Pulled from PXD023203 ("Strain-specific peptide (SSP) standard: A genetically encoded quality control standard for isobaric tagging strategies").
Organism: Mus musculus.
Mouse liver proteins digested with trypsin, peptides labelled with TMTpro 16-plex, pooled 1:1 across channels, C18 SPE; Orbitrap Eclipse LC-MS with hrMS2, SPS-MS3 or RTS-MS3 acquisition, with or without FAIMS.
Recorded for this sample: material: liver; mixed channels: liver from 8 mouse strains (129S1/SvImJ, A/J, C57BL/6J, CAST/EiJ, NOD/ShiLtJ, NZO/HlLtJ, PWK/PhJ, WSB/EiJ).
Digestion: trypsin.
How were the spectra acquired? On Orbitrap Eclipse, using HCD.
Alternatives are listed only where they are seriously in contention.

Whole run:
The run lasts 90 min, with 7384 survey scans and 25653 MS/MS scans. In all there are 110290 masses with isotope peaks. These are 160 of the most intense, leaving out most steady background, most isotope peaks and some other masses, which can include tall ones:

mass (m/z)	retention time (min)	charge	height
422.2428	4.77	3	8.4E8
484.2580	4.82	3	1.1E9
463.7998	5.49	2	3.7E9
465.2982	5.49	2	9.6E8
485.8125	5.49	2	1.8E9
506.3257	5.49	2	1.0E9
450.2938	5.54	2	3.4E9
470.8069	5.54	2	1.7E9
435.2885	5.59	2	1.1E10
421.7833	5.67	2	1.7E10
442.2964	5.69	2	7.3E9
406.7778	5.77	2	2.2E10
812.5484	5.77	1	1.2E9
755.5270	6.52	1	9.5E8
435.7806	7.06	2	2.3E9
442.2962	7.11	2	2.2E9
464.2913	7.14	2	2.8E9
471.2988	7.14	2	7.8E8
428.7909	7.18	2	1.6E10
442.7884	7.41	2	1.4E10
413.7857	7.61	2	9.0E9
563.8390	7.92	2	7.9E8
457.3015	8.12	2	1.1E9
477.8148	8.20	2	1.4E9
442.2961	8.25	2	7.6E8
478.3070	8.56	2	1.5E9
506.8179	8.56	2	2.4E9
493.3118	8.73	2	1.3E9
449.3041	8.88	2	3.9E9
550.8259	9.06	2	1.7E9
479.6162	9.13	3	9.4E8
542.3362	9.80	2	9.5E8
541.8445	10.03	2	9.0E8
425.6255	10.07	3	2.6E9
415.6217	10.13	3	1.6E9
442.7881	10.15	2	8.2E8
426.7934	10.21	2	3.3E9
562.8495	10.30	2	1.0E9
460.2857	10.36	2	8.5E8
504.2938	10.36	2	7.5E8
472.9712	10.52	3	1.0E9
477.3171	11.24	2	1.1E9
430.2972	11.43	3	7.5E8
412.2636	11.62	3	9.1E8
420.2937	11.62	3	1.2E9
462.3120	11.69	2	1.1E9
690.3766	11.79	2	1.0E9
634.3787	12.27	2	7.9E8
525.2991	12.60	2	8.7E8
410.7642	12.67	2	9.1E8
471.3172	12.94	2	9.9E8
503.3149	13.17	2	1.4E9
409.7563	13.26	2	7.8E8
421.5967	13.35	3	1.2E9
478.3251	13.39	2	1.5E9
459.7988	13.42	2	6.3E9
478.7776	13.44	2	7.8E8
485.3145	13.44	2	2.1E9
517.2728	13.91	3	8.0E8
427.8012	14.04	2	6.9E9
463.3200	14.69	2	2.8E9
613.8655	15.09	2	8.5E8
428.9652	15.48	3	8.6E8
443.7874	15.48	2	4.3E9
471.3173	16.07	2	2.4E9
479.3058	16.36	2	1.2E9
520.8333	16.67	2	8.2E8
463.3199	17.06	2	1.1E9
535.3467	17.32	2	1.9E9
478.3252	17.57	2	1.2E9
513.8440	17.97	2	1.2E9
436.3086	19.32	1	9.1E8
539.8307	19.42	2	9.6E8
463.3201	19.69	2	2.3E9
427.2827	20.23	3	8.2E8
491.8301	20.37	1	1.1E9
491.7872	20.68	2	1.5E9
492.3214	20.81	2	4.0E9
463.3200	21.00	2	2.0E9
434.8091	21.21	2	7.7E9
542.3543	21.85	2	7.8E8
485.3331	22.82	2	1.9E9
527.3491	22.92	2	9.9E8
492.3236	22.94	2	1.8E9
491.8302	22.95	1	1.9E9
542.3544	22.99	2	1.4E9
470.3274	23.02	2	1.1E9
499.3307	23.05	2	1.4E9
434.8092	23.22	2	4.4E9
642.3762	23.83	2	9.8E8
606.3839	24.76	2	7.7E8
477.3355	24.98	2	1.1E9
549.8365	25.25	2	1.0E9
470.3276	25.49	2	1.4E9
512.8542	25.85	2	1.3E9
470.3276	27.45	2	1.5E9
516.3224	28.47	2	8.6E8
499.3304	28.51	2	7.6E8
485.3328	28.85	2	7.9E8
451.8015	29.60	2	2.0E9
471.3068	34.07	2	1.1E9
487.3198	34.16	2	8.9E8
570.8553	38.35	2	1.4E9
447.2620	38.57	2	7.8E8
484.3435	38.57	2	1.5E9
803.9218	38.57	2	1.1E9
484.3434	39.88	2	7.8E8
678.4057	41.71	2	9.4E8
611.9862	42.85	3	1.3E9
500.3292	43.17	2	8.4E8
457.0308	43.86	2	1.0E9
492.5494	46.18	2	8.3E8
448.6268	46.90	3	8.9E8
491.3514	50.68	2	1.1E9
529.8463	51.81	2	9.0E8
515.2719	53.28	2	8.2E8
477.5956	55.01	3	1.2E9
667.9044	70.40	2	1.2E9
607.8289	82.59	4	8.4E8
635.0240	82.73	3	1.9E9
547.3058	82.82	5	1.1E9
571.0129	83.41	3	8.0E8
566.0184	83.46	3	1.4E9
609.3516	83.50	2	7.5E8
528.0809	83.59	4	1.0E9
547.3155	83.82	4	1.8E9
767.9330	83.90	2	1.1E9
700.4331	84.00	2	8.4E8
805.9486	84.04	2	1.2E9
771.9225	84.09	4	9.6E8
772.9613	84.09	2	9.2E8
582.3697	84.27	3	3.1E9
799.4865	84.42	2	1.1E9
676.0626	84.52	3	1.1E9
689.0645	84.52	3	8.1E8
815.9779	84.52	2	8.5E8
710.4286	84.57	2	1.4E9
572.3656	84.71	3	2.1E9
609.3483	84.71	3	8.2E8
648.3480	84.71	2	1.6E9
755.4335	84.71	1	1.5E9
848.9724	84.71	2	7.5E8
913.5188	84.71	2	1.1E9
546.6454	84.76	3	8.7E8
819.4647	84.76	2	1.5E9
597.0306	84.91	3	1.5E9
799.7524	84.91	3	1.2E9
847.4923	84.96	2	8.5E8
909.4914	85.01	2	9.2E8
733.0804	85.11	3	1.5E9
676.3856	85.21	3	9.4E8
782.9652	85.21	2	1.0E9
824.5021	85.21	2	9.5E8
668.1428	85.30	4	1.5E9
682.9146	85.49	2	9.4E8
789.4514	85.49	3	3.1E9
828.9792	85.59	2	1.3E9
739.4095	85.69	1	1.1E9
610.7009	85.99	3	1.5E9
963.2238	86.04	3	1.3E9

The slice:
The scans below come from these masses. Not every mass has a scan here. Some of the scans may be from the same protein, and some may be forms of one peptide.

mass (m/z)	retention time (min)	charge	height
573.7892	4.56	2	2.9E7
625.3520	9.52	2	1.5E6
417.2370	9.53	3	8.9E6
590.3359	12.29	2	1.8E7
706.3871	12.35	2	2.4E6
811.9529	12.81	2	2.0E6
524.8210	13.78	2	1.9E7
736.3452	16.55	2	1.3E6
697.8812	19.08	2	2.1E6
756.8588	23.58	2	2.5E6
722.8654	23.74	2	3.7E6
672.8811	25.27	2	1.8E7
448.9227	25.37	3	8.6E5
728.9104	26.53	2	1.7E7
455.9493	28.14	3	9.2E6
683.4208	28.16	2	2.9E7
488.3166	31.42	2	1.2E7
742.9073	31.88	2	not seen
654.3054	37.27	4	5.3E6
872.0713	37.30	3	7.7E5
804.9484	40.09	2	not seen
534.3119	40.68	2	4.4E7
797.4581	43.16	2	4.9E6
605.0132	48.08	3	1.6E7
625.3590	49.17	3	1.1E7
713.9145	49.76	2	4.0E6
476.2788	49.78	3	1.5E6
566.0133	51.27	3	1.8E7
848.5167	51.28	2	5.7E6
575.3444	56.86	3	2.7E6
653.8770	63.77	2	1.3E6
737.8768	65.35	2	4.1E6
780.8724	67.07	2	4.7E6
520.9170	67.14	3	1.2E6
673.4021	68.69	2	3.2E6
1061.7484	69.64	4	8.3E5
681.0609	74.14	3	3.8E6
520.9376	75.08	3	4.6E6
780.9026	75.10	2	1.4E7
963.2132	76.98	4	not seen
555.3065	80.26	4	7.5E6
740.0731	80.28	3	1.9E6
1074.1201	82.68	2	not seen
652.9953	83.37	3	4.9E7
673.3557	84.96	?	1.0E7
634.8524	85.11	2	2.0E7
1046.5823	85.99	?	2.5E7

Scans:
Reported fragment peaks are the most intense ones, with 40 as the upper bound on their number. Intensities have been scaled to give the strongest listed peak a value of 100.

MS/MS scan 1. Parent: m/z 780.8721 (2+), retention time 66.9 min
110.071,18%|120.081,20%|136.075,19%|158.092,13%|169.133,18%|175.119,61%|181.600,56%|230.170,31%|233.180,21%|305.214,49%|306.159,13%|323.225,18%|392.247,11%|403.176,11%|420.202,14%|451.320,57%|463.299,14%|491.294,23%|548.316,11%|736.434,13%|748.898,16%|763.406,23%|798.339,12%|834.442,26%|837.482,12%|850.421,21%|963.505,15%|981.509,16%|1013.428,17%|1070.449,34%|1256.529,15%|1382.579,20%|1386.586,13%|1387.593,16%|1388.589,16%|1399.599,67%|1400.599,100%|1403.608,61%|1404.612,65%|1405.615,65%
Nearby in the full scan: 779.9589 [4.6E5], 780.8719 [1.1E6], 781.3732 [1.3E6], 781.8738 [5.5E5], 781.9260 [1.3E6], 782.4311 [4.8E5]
Top candidate: [+304.2071]-WGSQAFC[+57.0215]NMR, probability 0.99
Protein: Cytoplasmic aconitate hydratase (Aco1, P28271)
Fragment assignments: 120.081 [immonium F], 158.092 [y1-NH3], 175.119 [y1], 305.214 [whole tag], 306.159 [y2], 403.176 [y3-NH3], 420.202 [y3], 463.299 [a1], 491.294 [b1], 548.316 [b2], 763.406 [b4], 798.339 [y6], 834.442 [b5], 963.505 [b6-H2O], 981.509 [b6], 1013.428 [y8], 1070.449 [y9]

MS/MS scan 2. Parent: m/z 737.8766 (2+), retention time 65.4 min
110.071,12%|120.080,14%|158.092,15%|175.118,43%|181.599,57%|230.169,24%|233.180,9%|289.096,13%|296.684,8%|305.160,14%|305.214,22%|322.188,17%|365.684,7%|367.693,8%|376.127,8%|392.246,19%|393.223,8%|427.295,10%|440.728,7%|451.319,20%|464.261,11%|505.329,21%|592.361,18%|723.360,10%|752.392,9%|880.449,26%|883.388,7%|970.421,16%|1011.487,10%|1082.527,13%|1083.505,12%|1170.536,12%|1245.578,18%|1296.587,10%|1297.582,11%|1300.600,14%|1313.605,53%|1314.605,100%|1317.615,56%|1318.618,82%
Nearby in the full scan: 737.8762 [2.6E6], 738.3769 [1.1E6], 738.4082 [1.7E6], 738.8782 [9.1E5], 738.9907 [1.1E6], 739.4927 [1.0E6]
Top candidate: [+304.2071]-SLSC[+57.0215]QMAAFR, probability 0.99
Protein: Asialoglycoprotein receptor 1 (Asgr1, P34927)
Fragment assignments: 120.080 [immonium F], 158.092 [y1-NH3], 175.118 [y1], 305.160 [y2-NH3], 305.214 [whole tag], 322.188 [y2], 376.127 [int. SC[+57.0215]Q], 392.246 [b1], 393.223 [y3], 464.261 [y4], 505.329 [b2], 592.361 [b3], 723.360 [y6], 752.392 [b4], 880.449 [b5], 883.388 [y7], 970.421 [y8], 1011.487 [b6], 1082.527 [b7], 1083.505 [y9]

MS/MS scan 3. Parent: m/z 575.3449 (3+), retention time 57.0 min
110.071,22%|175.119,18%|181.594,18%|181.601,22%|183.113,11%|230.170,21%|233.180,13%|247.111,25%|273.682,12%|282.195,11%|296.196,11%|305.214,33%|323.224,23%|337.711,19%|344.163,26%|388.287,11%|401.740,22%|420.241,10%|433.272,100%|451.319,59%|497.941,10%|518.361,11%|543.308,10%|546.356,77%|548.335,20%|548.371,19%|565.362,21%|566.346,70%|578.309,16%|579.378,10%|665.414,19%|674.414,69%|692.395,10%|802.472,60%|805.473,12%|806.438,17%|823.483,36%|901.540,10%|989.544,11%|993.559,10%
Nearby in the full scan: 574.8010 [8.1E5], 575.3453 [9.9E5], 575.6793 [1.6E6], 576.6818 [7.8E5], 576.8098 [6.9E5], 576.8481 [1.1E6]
Top candidate: [+304.2071]-QLQQVGTVS[+27.9949]K[+304.2071], probability 0.90
Protein: Mitochondrial amidoxime reducing component 2 (Mtarc2, Q922Q1)
Fragment assignments: 305.214 [whole tag], 433.272 [b1], 451.319 [y1], 518.361 [a2], 546.356 [b2], 548.335 [y2-H2O], 566.346 [y2], 665.414 [y3], 674.414 [b3], 802.472 [b4], 805.473 [y5-H2O], 823.483 [y5], 901.540 [b5]

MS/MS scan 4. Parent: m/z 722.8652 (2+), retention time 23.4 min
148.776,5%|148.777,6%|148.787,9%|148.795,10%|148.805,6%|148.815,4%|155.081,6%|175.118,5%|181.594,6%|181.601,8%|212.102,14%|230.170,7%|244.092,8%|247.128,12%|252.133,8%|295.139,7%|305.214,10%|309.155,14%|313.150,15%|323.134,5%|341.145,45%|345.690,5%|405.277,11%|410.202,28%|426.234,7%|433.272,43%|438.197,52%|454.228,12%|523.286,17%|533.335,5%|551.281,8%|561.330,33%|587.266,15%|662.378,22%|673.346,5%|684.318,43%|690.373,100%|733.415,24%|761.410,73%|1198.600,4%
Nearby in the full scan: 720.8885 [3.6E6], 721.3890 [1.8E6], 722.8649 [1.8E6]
Top candidate: [+304.2071]-QQEAPPGGEID, probability 0.99
Protein: Ethanolamine-phosphate cytidylyltransferase (Pcyt2, Q922E4)
Fragment assignments: 155.081 [int. PG], 212.102 [int. PGG], 244.092 [int. GGE], 247.128 [y2], 252.133 [int. PPG], 305.214 [whole tag], 309.155 [int. PPGG], 341.145 [int. PGGE], 405.277 [a1], 433.272 [b1], 438.197 [int. PPGGE], 454.228 [int. PGGEI], 533.335 [a2], 551.281 [int. PPGGEI], 561.330 [b2], 587.266 [y6], 662.378 [a3], 673.346 [b3-NH3], 684.318 [y7], 690.373 [b3], 733.415 [a4], 761.410 [b4], 1198.600 [b9]

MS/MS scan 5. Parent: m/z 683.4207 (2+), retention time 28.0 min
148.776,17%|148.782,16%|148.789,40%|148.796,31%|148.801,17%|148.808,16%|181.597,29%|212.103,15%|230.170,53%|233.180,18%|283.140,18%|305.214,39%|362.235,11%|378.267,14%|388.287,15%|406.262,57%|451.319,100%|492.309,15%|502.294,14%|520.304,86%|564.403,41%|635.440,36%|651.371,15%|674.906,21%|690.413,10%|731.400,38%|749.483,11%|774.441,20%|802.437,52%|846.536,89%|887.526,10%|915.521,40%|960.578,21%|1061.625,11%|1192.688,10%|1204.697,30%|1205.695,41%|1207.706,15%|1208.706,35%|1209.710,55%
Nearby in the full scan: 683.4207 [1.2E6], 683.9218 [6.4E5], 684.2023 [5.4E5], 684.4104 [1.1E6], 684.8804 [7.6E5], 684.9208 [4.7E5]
Top candidate: [+304.2071]-TNPNAIK[+304.2071], probability 0.99
Protein: Phosphoenolpyruvate carboxykinase, cytosolic [GTP] (Pck1, Q9Z2V4)
Fragment assignments: 212.103 [int. NP], 283.140 [int. PNA], 305.214 [whole tag], 378.267 [a1], 406.262 [b1], 451.319 [y1], 492.309 [a2], 502.294 [b2-H2O], 520.304 [b2], 564.403 [y2], 635.440 [y3], 674.906 [parent-NH3++], 731.400 [b4], 749.483 [y4], 774.441 [a5], 802.437 [b5], 846.536 [y5], 887.526 [a6], 915.521 [b6], 960.578 [y6]

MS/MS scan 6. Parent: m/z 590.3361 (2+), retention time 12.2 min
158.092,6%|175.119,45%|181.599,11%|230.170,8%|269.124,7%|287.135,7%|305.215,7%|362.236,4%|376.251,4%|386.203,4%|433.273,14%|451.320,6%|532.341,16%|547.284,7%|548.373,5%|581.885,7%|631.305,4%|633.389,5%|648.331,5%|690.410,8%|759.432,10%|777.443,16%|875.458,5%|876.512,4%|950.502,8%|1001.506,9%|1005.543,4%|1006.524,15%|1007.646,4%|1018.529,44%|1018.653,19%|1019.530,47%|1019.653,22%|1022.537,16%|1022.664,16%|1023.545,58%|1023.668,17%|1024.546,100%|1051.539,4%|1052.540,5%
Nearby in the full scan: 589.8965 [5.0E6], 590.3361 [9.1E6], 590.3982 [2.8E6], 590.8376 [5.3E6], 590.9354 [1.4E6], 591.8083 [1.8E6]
Top candidate: [+304.2071]-GAVTGSVER, probability 0.99
Protein: Perilipin-2 (Plin2, P43883)
Fragment assignments: 158.092 [y1-NH3], 175.119 [y1], 287.135 [y2-NH3], 305.215 [whole tag], 362.236 [b1], 386.203 [y3-NH3], 433.273 [b2], 532.341 [b3], 547.284 [y5], 631.305 [y6-NH3], 633.389 [b4], 648.331 [y6], 690.410 [b5], 759.432 [b6-H2O], 777.443 [b6], 876.512 [b7]

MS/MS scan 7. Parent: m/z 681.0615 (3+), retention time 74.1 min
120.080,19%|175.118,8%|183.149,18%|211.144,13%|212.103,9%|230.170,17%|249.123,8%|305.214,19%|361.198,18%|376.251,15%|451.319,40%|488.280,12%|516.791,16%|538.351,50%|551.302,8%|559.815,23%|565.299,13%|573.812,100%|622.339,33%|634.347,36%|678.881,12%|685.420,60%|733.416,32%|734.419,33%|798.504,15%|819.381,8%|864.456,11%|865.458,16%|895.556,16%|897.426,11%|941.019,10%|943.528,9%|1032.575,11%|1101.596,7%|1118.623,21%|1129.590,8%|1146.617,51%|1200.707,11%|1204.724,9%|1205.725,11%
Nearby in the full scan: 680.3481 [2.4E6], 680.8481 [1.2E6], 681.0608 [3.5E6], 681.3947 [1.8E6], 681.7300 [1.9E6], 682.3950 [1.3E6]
Top candidate: [+304.2071]-RAESLNGNPLFSK[+304.2071], probability 0.98
Protein: Ferrochelatase, mitochondrial (Fech, P22315)
Fragment assignments: 120.080 [immonium F], 183.149 [int. PL-CO], 211.144 [int. PL], 212.103 [int. NP], 305.214 [whole tag], 451.319 [y1], 488.280 [b6++], 516.791 [b7++], 538.351 [y2], 565.299 [b8-NH3++], 573.812 [b8++], 622.339 [b9++], 678.881 [b10++], 685.420 [y3], 798.504 [y4], 895.556 [y5], 1032.575 [b7], 1118.623 [a8], 1129.590 [b8-NH3], 1146.617 [b8]

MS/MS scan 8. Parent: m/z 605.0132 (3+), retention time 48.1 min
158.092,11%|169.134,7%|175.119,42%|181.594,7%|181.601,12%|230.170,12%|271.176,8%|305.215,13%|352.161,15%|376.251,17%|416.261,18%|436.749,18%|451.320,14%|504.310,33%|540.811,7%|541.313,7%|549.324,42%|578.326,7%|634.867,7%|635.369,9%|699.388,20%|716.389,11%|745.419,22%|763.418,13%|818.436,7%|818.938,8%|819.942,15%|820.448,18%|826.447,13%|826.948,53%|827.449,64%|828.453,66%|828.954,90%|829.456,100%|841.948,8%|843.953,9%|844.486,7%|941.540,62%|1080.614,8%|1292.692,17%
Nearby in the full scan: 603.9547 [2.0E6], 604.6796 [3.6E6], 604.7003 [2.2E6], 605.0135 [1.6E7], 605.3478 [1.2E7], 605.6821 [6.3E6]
Top candidate: [+304.2071]-AQPDRPVSLEQLR, probability 0.99
Protein: Acireductone dioxygenase (Adi1, Q99JT9)
Fragment assignments: 158.092 [y1-NH3], 175.119 [y1], 271.176 [y2-NH3], 305.215 [whole tag], 376.251 [b1], 416.261 [y3], 436.749 [b5++], 504.310 [b2], 540.811 [y9-NH3++], 541.313 [y9-NH3++ 13C], 549.324 [y9++], 578.326 [b8++], 634.867 [b9++], 635.369 [b9++ 13C], 699.388 [b10++], 716.389 [b4], 745.419 [y6], 763.418 [b11++], 844.486 [y7], 941.540 [y8], 1080.614 [y9-NH3], 1292.692 [y11-NH3]

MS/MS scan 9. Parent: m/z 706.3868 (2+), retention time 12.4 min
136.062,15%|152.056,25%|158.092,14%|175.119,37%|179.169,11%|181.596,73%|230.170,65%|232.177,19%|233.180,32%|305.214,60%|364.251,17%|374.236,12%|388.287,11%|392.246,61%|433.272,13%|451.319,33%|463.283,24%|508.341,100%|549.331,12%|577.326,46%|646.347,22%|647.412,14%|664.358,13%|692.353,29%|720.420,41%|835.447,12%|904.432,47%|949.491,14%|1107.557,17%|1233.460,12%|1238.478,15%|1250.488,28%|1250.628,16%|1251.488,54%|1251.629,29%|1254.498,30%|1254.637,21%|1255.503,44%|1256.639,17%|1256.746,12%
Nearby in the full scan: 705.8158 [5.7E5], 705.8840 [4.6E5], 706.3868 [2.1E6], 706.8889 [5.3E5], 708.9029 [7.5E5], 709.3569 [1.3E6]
Top candidate: [+304.2071]-SANS[+27.9949]PDGK[+304.2071], probability 0.90
Protein: Elongation factor 2 (Eef2, P58252)
Fragment assignments: 305.214 [whole tag], 364.251 [a1], 392.246 [b1], 451.319 [y1], 463.283 [b2], 508.341 [y2], 549.331 [a3], 577.326 [b3], 664.358 [a4], 692.353 [b4], 720.420 [y4], 835.447 [y5], 904.432 [b6], 949.491 [y6]

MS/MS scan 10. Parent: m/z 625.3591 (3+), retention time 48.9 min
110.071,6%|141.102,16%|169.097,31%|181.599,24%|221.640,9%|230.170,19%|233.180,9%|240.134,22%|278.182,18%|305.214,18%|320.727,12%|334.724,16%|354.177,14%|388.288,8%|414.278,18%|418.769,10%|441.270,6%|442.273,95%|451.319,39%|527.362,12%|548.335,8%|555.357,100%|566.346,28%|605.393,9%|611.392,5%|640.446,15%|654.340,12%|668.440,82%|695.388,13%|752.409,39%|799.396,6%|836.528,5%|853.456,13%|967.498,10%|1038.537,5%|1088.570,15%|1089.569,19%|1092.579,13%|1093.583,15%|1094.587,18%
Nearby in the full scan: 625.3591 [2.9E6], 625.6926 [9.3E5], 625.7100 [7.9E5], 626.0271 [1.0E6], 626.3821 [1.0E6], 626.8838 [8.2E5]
Top candidate: [+304.2071]-HLIPAANTGES[+27.9949]K[+304.2071], probability 0.90
Protein: 14-3-3 protein epsilon (Ywhae, P62259)
Fragment assignments: 110.071 [immonium H], 141.102 [int. PA-CO], 169.097 [int. PA], 221.640 [b1++], 240.134 [int. PAA], 278.182 [b2++], 305.214 [whole tag], 334.724 [b3++], 354.177 [int. PAAN], 414.278 [a1], 418.769 [b5++], 442.273 [b1], 451.319 [y1], 527.362 [a2], 548.335 [y2-H2O], 555.357 [b2], 566.346 [y2], 640.446 [a3], 668.440 [b3], 695.388 [y3], 752.409 [y4], 836.528 [b5], 853.456 [y5], 967.498 [y6], 1038.537 [y7]

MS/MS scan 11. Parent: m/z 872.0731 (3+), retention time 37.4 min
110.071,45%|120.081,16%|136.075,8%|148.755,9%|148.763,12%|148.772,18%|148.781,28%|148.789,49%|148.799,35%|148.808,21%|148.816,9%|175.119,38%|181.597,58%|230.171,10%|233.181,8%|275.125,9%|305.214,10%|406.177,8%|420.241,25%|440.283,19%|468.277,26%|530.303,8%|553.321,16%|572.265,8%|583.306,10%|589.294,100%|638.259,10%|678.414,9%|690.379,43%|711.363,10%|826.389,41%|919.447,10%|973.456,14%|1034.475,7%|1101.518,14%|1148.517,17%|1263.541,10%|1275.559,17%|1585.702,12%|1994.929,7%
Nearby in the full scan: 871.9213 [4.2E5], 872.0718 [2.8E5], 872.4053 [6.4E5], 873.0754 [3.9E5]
Top candidate: [+304.2071]-DYQDFQHLDNDNDHHQLR, probability 0.99
Protein: Asialoglycoprotein receptor 1 (Asgr1, P34927)
Fragment assignments: 110.071 [immonium H], 120.081 [immonium F], 136.075 [immonium Y], 175.119 [y1], 305.214 [whole tag], 420.241 [b1], 553.321 [y4], 583.306 [b2], 690.379 [y5], 711.363 [b3], 826.389 [b4], 919.447 [y7], 973.456 [b5], 1034.475 [y8], 1101.518 [b6], 1148.517 [y9], 1263.541 [y10]

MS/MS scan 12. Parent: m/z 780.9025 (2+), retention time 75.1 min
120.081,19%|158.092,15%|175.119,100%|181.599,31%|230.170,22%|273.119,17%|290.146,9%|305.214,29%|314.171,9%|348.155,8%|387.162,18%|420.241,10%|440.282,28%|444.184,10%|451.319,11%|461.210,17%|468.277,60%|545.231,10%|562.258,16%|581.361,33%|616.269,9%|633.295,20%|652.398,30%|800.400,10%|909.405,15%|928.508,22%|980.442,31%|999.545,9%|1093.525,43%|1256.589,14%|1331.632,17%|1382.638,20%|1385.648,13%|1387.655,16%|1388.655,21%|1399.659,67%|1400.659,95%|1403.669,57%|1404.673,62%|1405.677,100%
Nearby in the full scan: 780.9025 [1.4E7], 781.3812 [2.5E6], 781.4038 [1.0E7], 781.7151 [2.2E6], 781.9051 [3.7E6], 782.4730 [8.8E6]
Top candidate: [+304.2071]-YLAEFATGNDR, probability 0.99
Protein: 14-3-3 protein epsilon (Ywhae, P62259)
Fragment assignments: 120.081 [immonium F], 158.092 [y1-NH3], 175.119 [y1], 273.119 [y2-NH3], 290.146 [y2], 305.214 [whole tag], 314.171 [int. LAE], 348.155 [int. AEF], 387.162 [y3-NH3], 440.282 [a1], 444.184 [y4-NH3], 461.210 [y4], 468.277 [b1], 545.231 [y5-NH3], 562.258 [y5], 581.361 [b2], 616.269 [y6-NH3], 633.295 [y6], 652.398 [b3], 909.405 [y8], 928.508 [b5], 980.442 [y9], 999.545 [b6], 1093.525 [y10]

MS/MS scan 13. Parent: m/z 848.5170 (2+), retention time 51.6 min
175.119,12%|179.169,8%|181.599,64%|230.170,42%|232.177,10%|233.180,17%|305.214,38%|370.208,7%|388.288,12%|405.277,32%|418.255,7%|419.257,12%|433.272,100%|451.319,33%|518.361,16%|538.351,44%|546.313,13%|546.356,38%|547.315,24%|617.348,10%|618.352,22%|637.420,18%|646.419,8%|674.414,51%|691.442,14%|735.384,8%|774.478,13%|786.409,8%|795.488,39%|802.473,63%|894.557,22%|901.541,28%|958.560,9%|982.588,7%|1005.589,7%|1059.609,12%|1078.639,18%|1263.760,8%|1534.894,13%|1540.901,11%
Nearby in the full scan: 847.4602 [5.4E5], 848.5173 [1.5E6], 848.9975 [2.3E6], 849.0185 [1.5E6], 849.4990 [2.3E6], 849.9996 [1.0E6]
Against scan 3, this peptide measures about 27.99 Da lighter. Shared peaks include scan 3's b1, b2, b3, b4, b5 and y1. Shifted by that mass: scan 3's y2 to 538.351, y3 to 637.420, y5 to 795.488.
Top candidate: [+304.2071]-QLQQVGTVSK[+304.2071], probability 0.99
Protein: Mitochondrial amidoxime reducing component 2 (Mtarc2, Q922Q1)
Fragment assignments: 305.214 [whole tag], 370.208 [int. LQQ], 405.277 [a1], 433.272 [b1], 451.319 [y1], 518.361 [a2], 538.351 [y2], 546.356 [b2], 637.420 [y3], 646.419 [a3], 674.414 [b3], 774.478 [a4], 795.488 [y5], 802.473 [b4], 894.557 [y6], 901.541 [b5], 958.560 [b6], 1005.589 [y7-NH3], 1059.609 [b7], 1263.760 [y9]

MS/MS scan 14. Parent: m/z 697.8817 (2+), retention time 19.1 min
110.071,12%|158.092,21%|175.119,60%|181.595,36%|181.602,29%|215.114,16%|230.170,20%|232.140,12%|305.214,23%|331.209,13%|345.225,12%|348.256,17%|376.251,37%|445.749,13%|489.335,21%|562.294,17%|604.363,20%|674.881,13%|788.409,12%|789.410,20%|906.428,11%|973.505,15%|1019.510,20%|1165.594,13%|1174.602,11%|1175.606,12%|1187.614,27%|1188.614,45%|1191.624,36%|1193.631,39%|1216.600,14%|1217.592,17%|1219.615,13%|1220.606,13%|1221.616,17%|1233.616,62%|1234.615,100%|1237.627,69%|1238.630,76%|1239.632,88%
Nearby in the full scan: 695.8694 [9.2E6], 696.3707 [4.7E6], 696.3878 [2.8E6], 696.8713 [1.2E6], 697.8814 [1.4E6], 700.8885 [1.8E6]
Top candidate: [+304.2071]-ALS[+27.9949]TQGSSVGR, probability 0.85
Protein: Asialoglycoprotein receptor 1 (Asgr1, P34927)
Fragment assignments: 158.092 [y1-NH3], 175.119 [y1], 215.114 [y2-NH3], 232.140 [y2], 305.214 [whole tag], 331.209 [y3], 348.256 [a1], 376.251 [b1], 489.335 [b2], 562.294 [y6], 604.363 [b3], 906.428 [y9], 1019.510 [y10]

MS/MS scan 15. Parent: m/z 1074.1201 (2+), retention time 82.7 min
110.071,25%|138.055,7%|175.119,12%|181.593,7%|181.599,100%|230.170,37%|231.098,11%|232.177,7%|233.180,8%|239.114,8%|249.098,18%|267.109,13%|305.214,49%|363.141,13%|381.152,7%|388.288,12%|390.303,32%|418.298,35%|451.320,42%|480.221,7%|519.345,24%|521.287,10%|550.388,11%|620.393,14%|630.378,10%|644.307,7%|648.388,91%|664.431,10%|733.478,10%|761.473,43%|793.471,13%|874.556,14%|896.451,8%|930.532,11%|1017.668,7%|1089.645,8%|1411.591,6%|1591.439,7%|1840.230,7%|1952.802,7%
Top candidate: [+304.2071]-LTEIINTQHENVK[+304.2071], probability 0.99
Protein: Glycerol-3-phosphate dehydrogenase [NAD(+)], cytoplasmic (Gpd1, P13707)
Fragment assignments: 110.071 [immonium H], 231.098 [int. TE], 239.114 [int. HE-CO], 249.098 [int. HE-H2O], 267.109 [int. HE], 305.214 [whole tag], 363.141 [int. HEN-H2O], 381.152 [int. HEN], 390.303 [a1], 418.298 [b1], 451.320 [y1], 480.221 [int. HENV], 519.345 [b2], 521.287 [y6-NH3++], 550.388 [y2], 620.393 [a3], 630.378 [b3-H2O], 648.388 [b3], 664.431 [y3], 733.478 [a4], 761.473 [b4], 793.471 [y4], 874.556 [b5], 930.532 [y5], 1089.645 [b7]

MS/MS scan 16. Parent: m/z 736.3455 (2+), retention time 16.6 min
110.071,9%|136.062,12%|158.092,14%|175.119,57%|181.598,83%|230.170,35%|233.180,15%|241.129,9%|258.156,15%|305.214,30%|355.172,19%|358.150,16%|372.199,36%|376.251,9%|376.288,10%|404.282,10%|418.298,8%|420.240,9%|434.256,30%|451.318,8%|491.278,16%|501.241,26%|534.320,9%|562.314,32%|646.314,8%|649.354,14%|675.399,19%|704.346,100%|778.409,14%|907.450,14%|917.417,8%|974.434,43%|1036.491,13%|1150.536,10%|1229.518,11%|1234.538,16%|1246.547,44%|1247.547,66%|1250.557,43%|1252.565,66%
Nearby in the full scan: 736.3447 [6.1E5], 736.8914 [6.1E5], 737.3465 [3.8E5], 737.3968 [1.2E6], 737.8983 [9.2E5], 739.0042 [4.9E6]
Top candidate: [+304.2071]-EGALCEENM[+15.9949]R, probability 0.99
Protein: Elongation factor 2 (Eef2, P58252)
Fragment assignments: 158.092 [y1-NH3], 175.119 [y1], 258.156 [y2-CH4SO], 305.214 [whole tag], 372.199 [y3-CH4SO], 434.256 [b1], 491.278 [b2], 501.241 [y4-CH4SO], 534.320 [a3], 562.314 [b3], 675.399 [b4], 704.346 [parent-CH4SO++], 778.409 [b5], 907.450 [b6], 917.417 [y8-CH4SO], 974.434 [y9-CH4SO], 1036.491 [b7], 1150.536 [b8]

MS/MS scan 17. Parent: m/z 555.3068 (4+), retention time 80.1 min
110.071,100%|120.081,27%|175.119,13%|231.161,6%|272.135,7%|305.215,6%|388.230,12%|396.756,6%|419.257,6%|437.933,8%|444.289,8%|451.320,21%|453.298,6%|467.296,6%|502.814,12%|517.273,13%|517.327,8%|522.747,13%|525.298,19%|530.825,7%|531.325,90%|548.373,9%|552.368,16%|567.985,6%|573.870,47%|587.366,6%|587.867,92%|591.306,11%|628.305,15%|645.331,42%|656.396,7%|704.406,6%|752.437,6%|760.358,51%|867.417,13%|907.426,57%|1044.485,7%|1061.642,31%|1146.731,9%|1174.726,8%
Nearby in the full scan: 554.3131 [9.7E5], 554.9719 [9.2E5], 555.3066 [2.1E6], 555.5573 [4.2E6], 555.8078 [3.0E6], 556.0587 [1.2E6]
Top candidate: [+304.2071]-RPYVIAGLHFDQEVNR, probability 0.99
Protein: Ethanolamine-phosphate cytidylyltransferase (Pcyt2, Q922E4)
Fragment assignments: 110.071 [immonium H], 120.081 [immonium F], 175.119 [y1], 231.161 [b1++], 272.135 [y2-NH3], 305.215 [whole tag], 388.230 [y3], 437.933 [b9+++], 467.296 [b5++], 502.814 [b6++], 517.273 [y4], 522.747 [y8++], 525.298 [b11+++], 531.325 [b7++], 567.985 [b12+++], 587.867 [b8++], 628.305 [y5-NH3], 645.331 [y5], 656.396 [b9++], 704.406 [b3-NH3], 760.358 [y6], 907.426 [y7], 1044.485 [y8], 1061.642 [b7], 1146.731 [a8], 1174.726 [b8]

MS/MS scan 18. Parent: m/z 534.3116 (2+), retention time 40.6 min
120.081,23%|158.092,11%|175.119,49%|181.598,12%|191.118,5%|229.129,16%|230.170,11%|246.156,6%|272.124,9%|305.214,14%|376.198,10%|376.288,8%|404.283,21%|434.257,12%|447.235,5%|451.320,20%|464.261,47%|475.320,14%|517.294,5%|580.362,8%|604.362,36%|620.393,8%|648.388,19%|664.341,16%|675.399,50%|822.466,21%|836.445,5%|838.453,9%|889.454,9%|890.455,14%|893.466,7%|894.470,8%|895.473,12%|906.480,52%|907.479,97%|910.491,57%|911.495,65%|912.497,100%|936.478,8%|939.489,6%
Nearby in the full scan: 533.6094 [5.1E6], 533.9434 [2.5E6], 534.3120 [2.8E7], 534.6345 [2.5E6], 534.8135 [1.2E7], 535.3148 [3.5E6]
Top candidate: [+304.2071]-VAEAFAR, probability 0.99
Protein: Glycerol-3-phosphate dehydrogenase [NAD(+)], cytoplasmic (Gpd1, P13707) (or a close relative)
Fragment assignments: 120.081 [immonium F], 158.092 [y1-NH3], 175.119 [y1], 229.129 [y2-NH3], 246.156 [y2], 272.124 [int. AEA], 305.214 [whole tag], 376.198 [y3-NH3], 376.288 [a1], 404.283 [b1], 447.235 [y4-NH3], 464.261 [y4], 475.320 [b2], 604.362 [b3], 664.341 [y6], 675.399 [b4], 822.466 [b5]

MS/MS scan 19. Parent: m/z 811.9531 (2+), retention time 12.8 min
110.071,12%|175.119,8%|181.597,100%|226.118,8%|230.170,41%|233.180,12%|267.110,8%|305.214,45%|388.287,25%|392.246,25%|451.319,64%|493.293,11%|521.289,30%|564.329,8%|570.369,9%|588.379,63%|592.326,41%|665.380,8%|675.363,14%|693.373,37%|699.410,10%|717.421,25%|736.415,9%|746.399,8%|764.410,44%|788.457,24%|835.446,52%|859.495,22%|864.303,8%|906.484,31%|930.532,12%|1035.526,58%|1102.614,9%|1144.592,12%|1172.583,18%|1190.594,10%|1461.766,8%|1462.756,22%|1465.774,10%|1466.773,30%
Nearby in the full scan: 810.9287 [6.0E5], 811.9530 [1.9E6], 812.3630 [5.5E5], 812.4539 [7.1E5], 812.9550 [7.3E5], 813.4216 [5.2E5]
Top candidate: [+304.2071]-SEATAAAEHK[+304.2071], probability 0.99
Protein: Phosphoenolpyruvate carboxykinase, cytosolic [GTP] (Pck1, Q9Z2V4)
Fragment assignments: 110.071 [immonium H], 267.110 [int. EH], 305.214 [whole tag], 392.246 [b1], 451.319 [y1], 493.293 [a2], 521.289 [b2], 564.329 [a3], 570.369 [y2-H2O], 588.379 [y2], 592.326 [b3], 665.380 [a4], 675.363 [b4-H2O], 693.373 [b4], 699.410 [y3-H2O], 717.421 [y3], 736.415 [a5], 746.399 [b5-H2O], 764.410 [b5], 788.457 [y4], 835.446 [b6], 859.495 [y5], 906.484 [b7], 930.532 [y6], 1035.526 [b8], 1102.614 [y8], 1144.592 [a9], 1172.583 [b9]

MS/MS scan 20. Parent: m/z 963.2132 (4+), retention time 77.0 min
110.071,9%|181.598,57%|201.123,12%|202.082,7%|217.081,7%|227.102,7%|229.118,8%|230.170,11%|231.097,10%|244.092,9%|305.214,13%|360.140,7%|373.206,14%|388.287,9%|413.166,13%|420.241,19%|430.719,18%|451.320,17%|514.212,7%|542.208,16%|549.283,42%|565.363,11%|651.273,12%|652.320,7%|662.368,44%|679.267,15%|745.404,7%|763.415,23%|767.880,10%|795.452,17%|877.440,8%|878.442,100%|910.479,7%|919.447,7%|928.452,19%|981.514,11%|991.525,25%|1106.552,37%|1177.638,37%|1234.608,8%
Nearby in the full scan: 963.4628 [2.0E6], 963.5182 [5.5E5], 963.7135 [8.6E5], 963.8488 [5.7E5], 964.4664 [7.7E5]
Top candidate: [+304.2071]-DELTDLDQSNVTEETPEGEEHPVADTENK[+304.2071], probability 0.99
Protein: a variant or close relative of SERPINE1 mRNA-binding protein 1 (Serbp1, Q9CY58)
Fragment assignments: 110.071 [immonium H], 201.123 [int. VT], 202.082 [int. SN], 217.081 [int. TD], 227.102 [int. PE], 229.118 [int. DL], 231.097 [int. TE], 244.092 [int. DQ], 305.214 [whole tag], 360.140 [int. TEE], 413.166 [int. PEGE], 420.241 [b1], 451.320 [y1], 542.208 [int. PEGEE], 549.283 [b2], 565.363 [y2], 662.368 [b3], 679.267 [int. PEGEEH], 745.404 [b4-H2O], 763.415 [b4], 795.452 [y4], 878.442 [b5], 910.479 [y5], 919.447 [y14-H2O++], 928.452 [y14++], 981.514 [y6], 991.525 [b6], 1106.552 [b7], 1177.638 [y8], 1234.608 [b8]

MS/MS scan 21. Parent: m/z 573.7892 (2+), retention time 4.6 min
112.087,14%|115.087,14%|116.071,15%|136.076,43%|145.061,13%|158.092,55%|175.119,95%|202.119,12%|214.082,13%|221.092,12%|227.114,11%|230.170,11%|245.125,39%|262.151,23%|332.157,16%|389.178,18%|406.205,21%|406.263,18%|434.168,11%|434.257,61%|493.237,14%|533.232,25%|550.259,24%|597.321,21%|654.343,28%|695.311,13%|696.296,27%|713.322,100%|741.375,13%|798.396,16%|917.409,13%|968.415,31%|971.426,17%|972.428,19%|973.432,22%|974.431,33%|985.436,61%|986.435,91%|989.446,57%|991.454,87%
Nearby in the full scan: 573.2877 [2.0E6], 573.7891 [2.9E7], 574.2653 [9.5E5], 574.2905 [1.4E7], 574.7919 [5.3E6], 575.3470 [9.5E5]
Top candidate: [+304.2071]-EYGSGSSR, probability 0.99
Protein: Cytoplasmic aconitate hydratase (Aco1, P28271)
Fragment assignments: 112.087 [immonium R-NH3], 136.076 [immonium Y], 145.061 [int. GS], 158.092 [y1-NH3], 175.119 [y1], 221.092 [int. YG], 245.125 [y2-NH3], 262.151 [y2], 332.157 [y3-NH3], 389.178 [y4-NH3], 406.205 [y4], 406.263 [a1], 434.257 [b1], 493.237 [y5], 533.232 [y6-NH3], 550.259 [y6], 597.321 [b2], 654.343 [b3], 695.311 [y7-H2O], 696.296 [y7-NH3], 713.322 [y7], 741.375 [b4], 798.396 [b5]

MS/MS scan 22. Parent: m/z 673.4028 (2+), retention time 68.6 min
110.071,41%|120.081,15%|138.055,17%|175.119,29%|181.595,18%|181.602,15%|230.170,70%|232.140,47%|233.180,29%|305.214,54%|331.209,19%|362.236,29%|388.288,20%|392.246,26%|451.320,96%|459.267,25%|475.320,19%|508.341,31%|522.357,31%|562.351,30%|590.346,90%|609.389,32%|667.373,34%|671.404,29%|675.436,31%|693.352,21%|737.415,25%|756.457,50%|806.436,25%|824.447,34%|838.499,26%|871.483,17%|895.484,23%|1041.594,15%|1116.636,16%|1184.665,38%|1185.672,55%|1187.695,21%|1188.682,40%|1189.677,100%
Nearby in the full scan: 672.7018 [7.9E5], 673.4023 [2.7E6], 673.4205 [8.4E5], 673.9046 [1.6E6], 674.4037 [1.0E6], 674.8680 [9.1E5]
Top candidate: [+304.2071]-GLDFSAK[+304.2071], probability 0.99
Protein: Phosphoenolpyruvate carboxykinase, cytosolic [GTP] (Pck1, Q9Z2V4)
Fragment assignments: 120.081 [immonium F], 305.214 [whole tag], 362.236 [b1], 451.320 [y1], 475.320 [b2], 522.357 [y2], 562.351 [a3], 590.346 [b3], 609.389 [y3], 737.415 [b4], 756.457 [y4], 806.436 [b5-H2O], 824.447 [b5], 871.483 [y5], 895.484 [b6]

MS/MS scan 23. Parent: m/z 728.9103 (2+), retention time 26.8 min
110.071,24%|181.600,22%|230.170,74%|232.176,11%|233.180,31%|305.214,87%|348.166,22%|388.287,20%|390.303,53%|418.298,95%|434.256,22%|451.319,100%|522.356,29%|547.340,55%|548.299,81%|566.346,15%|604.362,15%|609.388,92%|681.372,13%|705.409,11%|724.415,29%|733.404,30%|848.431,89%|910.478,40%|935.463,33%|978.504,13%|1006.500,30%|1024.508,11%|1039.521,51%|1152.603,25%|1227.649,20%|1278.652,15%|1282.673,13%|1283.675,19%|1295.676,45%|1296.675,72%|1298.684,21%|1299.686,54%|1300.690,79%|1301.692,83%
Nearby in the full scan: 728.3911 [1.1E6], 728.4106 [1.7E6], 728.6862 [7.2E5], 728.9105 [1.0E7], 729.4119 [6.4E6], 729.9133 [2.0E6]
Top candidate: [+304.2071]-IEGEDSAK[+304.2071], probability 0.99
Protein: Phosphoenolpyruvate carboxykinase, cytosolic [GTP] (Pck1, Q9Z2V4)
Fragment assignments: 305.214 [whole tag], 390.303 [a1], 418.298 [b1], 451.319 [y1], 522.356 [y2], 547.340 [b2], 604.362 [b3], 609.388 [y3], 705.409 [a4], 724.415 [y4], 733.404 [b4], 848.431 [b5], 910.478 [y6], 935.463 [b6], 978.504 [a7], 1006.500 [b7], 1039.521 [y7]

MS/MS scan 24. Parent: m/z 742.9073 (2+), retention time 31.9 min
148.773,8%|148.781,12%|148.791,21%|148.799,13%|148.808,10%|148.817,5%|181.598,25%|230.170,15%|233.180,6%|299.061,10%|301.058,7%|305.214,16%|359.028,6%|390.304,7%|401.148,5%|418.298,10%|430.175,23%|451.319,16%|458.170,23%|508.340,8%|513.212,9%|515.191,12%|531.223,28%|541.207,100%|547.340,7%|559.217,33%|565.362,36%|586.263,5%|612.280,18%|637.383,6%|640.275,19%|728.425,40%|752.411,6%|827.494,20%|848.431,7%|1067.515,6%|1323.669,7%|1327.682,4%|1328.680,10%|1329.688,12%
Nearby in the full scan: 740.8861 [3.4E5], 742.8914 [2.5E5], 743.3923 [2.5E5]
Top candidate: [+304.2071]-IEGEDS[+27.9949]AK[+304.2071], probability 0.40
Protein: Phosphoenolpyruvate carboxykinase, cytosolic [GTP] (Pck1, Q9Z2V4), if the peptide is right
Fragment assignments: 305.214 [whole tag], 390.304 [a1], 418.298 [b1], 451.319 [y1], 547.340 [b2], 637.383 [y3], 752.411 [y4], 848.431 [b5], 1067.515 [y7]

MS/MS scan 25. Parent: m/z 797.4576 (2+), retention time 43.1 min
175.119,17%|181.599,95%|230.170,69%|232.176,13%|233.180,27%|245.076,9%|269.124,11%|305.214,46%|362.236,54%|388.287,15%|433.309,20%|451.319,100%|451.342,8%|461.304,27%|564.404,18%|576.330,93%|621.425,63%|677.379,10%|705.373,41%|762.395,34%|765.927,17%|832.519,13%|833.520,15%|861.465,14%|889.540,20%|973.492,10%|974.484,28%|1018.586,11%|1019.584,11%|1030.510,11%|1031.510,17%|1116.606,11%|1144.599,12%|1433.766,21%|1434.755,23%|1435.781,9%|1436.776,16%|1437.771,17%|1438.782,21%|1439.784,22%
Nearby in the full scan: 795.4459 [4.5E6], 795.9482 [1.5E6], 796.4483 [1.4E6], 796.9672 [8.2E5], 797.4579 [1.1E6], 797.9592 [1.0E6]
Top candidate: [+304.2071]-GVDEGPNGLK[+304.2071], probability 0.99
Protein: Glycerol-3-phosphate dehydrogenase [NAD(+)], cytoplasmic (Gpd1, P13707)
Fragment assignments: 245.076 [int. DE], 269.124 [int. GPN], 305.214 [whole tag], 362.236 [b1], 433.309 [a2], 451.319 [y1], 461.304 [b2], 564.404 [y2], 576.330 [b3], 621.425 [y3], 677.379 [a4], 705.373 [b4], 762.395 [b5], 832.519 [y5], 889.540 [y6], 973.492 [b7], 1018.586 [y7], 1019.584 [y7 13C], 1030.510 [b8]

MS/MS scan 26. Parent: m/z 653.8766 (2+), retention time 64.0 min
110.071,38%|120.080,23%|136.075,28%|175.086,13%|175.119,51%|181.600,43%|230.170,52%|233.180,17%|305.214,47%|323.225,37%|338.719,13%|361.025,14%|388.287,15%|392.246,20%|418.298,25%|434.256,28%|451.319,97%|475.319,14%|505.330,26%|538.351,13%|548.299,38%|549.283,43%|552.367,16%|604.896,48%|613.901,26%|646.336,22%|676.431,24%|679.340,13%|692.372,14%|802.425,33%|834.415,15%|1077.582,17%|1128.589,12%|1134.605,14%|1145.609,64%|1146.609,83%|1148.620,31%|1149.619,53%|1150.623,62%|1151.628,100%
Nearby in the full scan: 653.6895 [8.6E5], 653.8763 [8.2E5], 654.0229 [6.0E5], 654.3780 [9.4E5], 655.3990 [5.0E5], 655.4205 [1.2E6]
Top candidate: [+304.2071]-SLPMSVVNR, probability 0.90
Protein: Ferrochelatase, mitochondrial (Fech, P22315)
Fragment assignments: 175.119 [y1], 305.214 [whole tag], 392.246 [b1], 505.330 [b2], 802.425 [y7]

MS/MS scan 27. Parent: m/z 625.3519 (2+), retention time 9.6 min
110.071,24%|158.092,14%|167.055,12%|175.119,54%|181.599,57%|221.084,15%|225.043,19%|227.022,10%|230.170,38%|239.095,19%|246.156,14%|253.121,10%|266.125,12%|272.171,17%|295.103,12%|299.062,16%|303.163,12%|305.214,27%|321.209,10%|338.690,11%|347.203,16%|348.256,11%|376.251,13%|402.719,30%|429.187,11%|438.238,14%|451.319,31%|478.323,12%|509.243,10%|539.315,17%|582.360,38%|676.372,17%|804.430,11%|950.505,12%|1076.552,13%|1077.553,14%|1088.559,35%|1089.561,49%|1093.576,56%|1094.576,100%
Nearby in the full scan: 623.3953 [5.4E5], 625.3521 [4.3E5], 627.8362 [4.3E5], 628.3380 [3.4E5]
Top candidate: [+304.2071]-AYHQALSR, probability 0.99
Protein: Perilipin-2 (Plin2, P43883)
Fragment assignments: 110.071 [immonium H], 158.092 [y1-NH3], 175.119 [y1], 305.214 [whole tag], 348.256 [a1], 376.251 [b1], 402.719 [b4++], 429.187 [int. YHQ], 438.238 [b5++], 539.315 [b2], 676.372 [b3], 804.430 [b4]

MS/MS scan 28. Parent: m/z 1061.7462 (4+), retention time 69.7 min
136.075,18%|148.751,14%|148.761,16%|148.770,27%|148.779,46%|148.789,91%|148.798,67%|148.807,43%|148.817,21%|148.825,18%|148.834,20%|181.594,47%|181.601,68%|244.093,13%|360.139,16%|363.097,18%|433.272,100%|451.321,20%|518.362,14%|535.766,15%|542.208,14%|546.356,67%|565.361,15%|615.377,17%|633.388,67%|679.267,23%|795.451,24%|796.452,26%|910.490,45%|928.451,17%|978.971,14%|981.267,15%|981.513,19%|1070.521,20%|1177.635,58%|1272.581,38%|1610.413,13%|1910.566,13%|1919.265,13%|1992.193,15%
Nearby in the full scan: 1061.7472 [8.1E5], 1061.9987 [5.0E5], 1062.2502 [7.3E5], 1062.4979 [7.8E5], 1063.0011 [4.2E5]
Top candidate: [+304.2071]-QISYNC[+57.0215]SDLDQSNVTEETPEGEEHPVADTENK[+304.2071], probability 0.90
Protein: SERPINE1 mRNA-binding protein 1 (Serbp1, Q9CY58)
Fragment assignments: 136.075 [immonium Y], 244.093 [int. DQ], 360.139 [int. TEE], 363.097 [int. C[+57.0215]SD], 433.272 [b1], 451.321 [y1], 518.362 [a2], 542.208 [int. PEGEE], 546.356 [b2], 565.361 [y2], 615.377 [b3-H2O], 633.388 [b3], 679.267 [int. PEGEEH], 795.451 [y4], 796.452 [b4], 910.490 [b5], 928.451 [y14++], 978.971 [y15++], 981.513 [y6], 1070.521 [b6], 1177.635 [y8], 1272.581 [b8]

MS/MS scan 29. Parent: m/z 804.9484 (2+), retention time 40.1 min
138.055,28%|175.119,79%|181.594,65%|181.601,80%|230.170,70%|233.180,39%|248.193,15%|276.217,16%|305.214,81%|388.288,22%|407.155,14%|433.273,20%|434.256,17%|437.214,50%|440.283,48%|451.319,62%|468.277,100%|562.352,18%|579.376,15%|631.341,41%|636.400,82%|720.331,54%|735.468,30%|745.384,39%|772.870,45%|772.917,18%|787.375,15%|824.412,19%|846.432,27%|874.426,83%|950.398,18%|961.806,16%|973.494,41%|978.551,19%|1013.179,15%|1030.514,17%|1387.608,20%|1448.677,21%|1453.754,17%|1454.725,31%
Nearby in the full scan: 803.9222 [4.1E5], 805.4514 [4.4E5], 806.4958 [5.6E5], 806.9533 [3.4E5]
Top candidate: [+304.2071]-YYNEVGQK[+304.2071], probability 0.99
Protein: Ferrochelatase, mitochondrial (Fech, P22315)
Fragment assignments: 305.214 [whole tag], 407.155 [int. YNE], 440.283 [a1], 451.319 [y1], 468.277 [b1], 562.352 [y2-NH3], 579.376 [y2], 631.341 [b2], 636.400 [y3], 735.468 [y4], 745.384 [b3], 846.432 [a4], 874.426 [b4], 973.494 [b5], 978.551 [y6], 1030.514 [b6]

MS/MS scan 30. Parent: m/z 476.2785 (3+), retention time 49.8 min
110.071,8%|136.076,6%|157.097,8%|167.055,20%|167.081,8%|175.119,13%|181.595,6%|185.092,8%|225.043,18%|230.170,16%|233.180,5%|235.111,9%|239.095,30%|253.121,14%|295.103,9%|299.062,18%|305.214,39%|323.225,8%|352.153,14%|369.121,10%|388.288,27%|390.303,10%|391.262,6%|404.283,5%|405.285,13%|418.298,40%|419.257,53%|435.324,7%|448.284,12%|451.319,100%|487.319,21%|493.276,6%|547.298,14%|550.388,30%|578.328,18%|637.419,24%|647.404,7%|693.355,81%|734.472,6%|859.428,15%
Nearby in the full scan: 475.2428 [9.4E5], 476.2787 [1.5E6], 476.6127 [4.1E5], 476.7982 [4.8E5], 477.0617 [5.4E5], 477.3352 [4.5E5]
Top candidate: [+304.2071]-LC[+57.0215]DPSVK[+304.2071], probability 0.98
Protein: Mitochondrial amidoxime reducing component 2 (Mtarc2, Q922Q1) (or a close relative)
Fragment assignments: 157.097 [int. PS-CO], 167.081 [int. PS-H2O], 185.092 [int. PS], 305.214 [whole tag], 390.303 [a1], 418.298 [b1], 451.319 [y1], 550.388 [y2], 578.328 [b2], 637.419 [y3], 693.355 [b3], 734.472 [y4], 859.428 [b5-H2O]

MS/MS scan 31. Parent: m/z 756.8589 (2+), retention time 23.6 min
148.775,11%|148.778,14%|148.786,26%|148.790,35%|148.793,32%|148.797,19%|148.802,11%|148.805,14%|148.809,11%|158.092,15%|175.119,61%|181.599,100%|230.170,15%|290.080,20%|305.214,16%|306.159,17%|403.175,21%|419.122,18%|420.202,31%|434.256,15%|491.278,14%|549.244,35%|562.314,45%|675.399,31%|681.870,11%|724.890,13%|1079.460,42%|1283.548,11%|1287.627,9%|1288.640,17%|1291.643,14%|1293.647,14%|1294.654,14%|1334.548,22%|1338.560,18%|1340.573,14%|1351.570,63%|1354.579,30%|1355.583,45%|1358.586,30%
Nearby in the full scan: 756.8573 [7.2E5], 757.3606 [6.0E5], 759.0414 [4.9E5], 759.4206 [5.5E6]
Relative to scan 16, this peptide measures about 41.03 Da heavier. Shared peaks include that scan's b1, b2, b3, b4 and y1.
Top candidate: [+304.2071]-EGALC[+57.0215]EENMR, probability 0.99
Protein: Elongation factor 2 (Eef2, P58252)
Fragment assignments: 158.092 [y1-NH3], 175.119 [y1], 305.214 [whole tag], 306.159 [y2], 403.175 [y3-NH3], 419.122 [int. C[+57.0215]EE], 420.202 [y3], 434.256 [b1], 491.278 [b2], 549.244 [y4], 562.314 [b3], 675.399 [b4], 1079.460 [y9]

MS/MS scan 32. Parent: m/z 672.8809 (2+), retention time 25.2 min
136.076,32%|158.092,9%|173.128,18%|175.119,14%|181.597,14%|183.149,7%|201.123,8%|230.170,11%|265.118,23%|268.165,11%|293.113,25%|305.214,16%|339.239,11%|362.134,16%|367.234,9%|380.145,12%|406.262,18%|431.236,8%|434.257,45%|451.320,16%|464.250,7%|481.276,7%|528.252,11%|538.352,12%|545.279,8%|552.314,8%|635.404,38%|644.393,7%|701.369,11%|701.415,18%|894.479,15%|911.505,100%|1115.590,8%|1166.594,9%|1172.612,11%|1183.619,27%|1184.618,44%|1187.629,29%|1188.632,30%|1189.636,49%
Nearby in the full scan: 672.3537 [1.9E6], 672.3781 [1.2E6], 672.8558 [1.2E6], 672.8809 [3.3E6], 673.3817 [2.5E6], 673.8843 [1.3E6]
Top candidate: [+304.2071]-EPLGVNAQGR, probability 0.99
Protein: Cytoplasmic aconitate hydratase (Aco1, P28271)
Fragment assignments: 158.092 [y1-NH3], 175.119 [y1], 268.165 [int. PLG], 305.214 [whole tag], 367.234 [int. PLGV], 406.262 [a1], 431.236 [y4], 434.257 [b1], 481.276 [int. PLGVN], 528.252 [y5-NH3], 545.279 [y5], 552.314 [int. PLGVNA], 644.393 [b3], 701.369 [y7], 701.415 [b4], 894.479 [y9-NH3], 911.505 [y9]

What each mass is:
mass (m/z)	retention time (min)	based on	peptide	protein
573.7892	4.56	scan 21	[+304.2071]-EYGSGSSR	Aco1
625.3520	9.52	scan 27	[+304.2071]-AYHQALSR	Plin2
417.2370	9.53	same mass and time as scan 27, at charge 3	[+304.2071]-AYHQALSR	Plin2
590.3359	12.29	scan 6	[+304.2071]-GAVTGSVER	Plin2
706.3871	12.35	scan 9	[+304.2071]-SANS[+27.9949]PDGK[+304.2071]	Eef2
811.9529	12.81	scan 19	[+304.2071]-SEATAAAEHK[+304.2071]	Pck1
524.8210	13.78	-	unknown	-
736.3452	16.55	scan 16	[+304.2071]-EGALCEENM[+15.9949]R	Eef2
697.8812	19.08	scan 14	[+304.2071]-ALS[+27.9949]TQGSSVGR	Asgr1
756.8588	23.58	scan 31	[+304.2071]-EGALC[+57.0215]EENMR	Eef2
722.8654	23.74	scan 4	[+304.2071]-QQEAPPGGEID	Pcyt2
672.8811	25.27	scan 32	[+304.2071]-EPLGVNAQGR	Aco1
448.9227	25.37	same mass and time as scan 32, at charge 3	[+304.2071]-EPLGVNAQGR	Aco1
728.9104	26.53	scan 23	[+304.2071]-IEGEDSAK[+304.2071]	Pck1
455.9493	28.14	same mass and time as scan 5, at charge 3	[+304.2071]-TNPNAIK[+304.2071]	Pck1
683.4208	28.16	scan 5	[+304.2071]-TNPNAIK[+304.2071]	Pck1
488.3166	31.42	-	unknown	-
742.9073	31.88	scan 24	[+304.2071]-IEGEDS[+27.9949]AK[+304.2071] (only a guess)	Pck1, if the peptide is right
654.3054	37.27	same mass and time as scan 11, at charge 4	[+304.2071]-DYQDFQHLDNDNDHHQLR	Asgr1
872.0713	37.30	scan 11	[+304.2071]-DYQDFQHLDNDNDHHQLR	Asgr1
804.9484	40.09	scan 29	[+304.2071]-YYNEVGQK[+304.2071]	Fech
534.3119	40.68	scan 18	[+304.2071]-VAEAFAR	Gpd1 (or a close relative)
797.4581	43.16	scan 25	[+304.2071]-GVDEGPNGLK[+304.2071]	Gpd1
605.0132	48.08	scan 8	[+304.2071]-AQPDRPVSLEQLR	Adi1
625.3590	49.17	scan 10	[+304.2071]-HLIPAANTGES[+27.9949]K[+304.2071]	Ywhae
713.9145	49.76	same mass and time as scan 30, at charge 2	[+304.2071]-LC[+57.0215]DPSVK[+304.2071]	Mtarc2 (or a close relative)
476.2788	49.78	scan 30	[+304.2071]-LC[+57.0215]DPSVK[+304.2071]	Mtarc2 (or a close relative)
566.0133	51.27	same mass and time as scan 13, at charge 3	[+304.2071]-QLQQVGTVSK[+304.2071]	Mtarc2
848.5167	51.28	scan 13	[+304.2071]-QLQQVGTVSK[+304.2071]	Mtarc2
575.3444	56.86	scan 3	[+304.2071]-QLQQVGTVS[+27.9949]K[+304.2071]	Mtarc2
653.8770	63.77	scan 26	[+304.2071]-SLPMSVVNR	Fech
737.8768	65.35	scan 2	[+304.2071]-SLSC[+57.0215]QMAAFR	Asgr1
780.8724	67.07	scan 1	[+304.2071]-WGSQAFC[+57.0215]NMR	Aco1
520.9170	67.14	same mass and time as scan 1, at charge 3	[+304.2071]-WGSQAFC[+57.0215]NMR	Aco1
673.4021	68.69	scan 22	[+304.2071]-GLDFSAK[+304.2071]	Pck1
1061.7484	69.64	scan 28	[+304.2071]-QISYNC[+57.0215]SDLDQSNVTEETPEGEEHPVADTENK[+304.2071]	Serbp1
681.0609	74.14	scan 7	[+304.2071]-RAESLNGNPLFSK[+304.2071]	Fech
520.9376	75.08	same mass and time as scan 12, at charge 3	[+304.2071]-YLAEFATGNDR	Ywhae
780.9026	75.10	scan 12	[+304.2071]-YLAEFATGNDR	Ywhae
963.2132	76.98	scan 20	[+304.2071]-DELTDLDQSNVTEETPEGEEHPVADTENK[+304.2071]	a variant or close relative of Serbp1
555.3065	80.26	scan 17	[+304.2071]-RPYVIAGLHFDQEVNR	Pcyt2
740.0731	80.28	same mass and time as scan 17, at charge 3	[+304.2071]-RPYVIAGLHFDQEVNR	Pcyt2
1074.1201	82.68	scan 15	[+304.2071]-LTEIINTQHENVK[+304.2071]	Gpd1
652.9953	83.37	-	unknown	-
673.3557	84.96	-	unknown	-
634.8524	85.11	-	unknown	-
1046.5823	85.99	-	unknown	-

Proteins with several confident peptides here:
- Scans 1, 21 and 32: 3 peptides of Cytoplasmic aconitate hydratase (Aco1, P28271). These scans cover residues 159-168, 573-582 and 773-780 of its 889 residues.
- Scans 2, 11 and 14: 3 peptides of Asialoglycoprotein receptor 1 (Asgr1, P34927). These scans cover residues 4-21, 89-99 and 135-144 of its 284 residues.
- Scans 3, 13 and 30: 2 peptides of Mitochondrial amidoxime reducing component 2 (Mtarc2, Q922Q1). These scans cover residues 50-59 and 300-306 of its 338 residues. 1 of the peptides could also come from a close relative.
- Scans 4 and 17: 2 peptides of Ethanolamine-phosphate cytidylyltransferase (Pcyt2, Q922E4). These scans cover residues 260-275 and 394-404 of its 404 residues.
- Scans 5, 19, 22 and 23: 4 peptides of Phosphoenolpyruvate carboxykinase, cytosolic [GTP] (Pck1, Q9Z2V4). These scans cover residues 8-14, 343-349, 462-471 and 544-551 of its 622 residues. Scan 24 may belong here too.
- Scans 6 and 27: 2 peptides of Perilipin-2 (Plin2, P43883). These scans cover residues 143-151 and 229-236 of its 425 residues.
- Scans 7, 26 and 29: 3 peptides of Ferrochelatase, mitochondrial (Fech, P22315). These scans cover residues 208-215, 263-271 and 366-378 of its 422 residues.
- Scans 9, 16 and 31: 2 peptides of Elongation factor 2 (Eef2, P58252). These scans cover residues 276-283 and 689-698 of its 858 residues.
- Scans 10 and 12: 2 peptides of 14-3-3 protein epsilon (Ywhae, P62259). These scans cover residues 107-118 and 131-141 of its 255 residues.
- Scans 15, 18 and 25: 3 peptides of Glycerol-3-phosphate dehydrogenase [NAD(+)], cytoplasmic (Gpd1, P13707). These scans cover residues 50-62, 121-130 and 273-279 of its 349 residues. 1 of the peptides could also come from a close relative.
- Scans 20 and 28: 2 peptides of SERPINE1 mRNA-binding protein 1 (Serbp1, Q9CY58) or of its close relatives.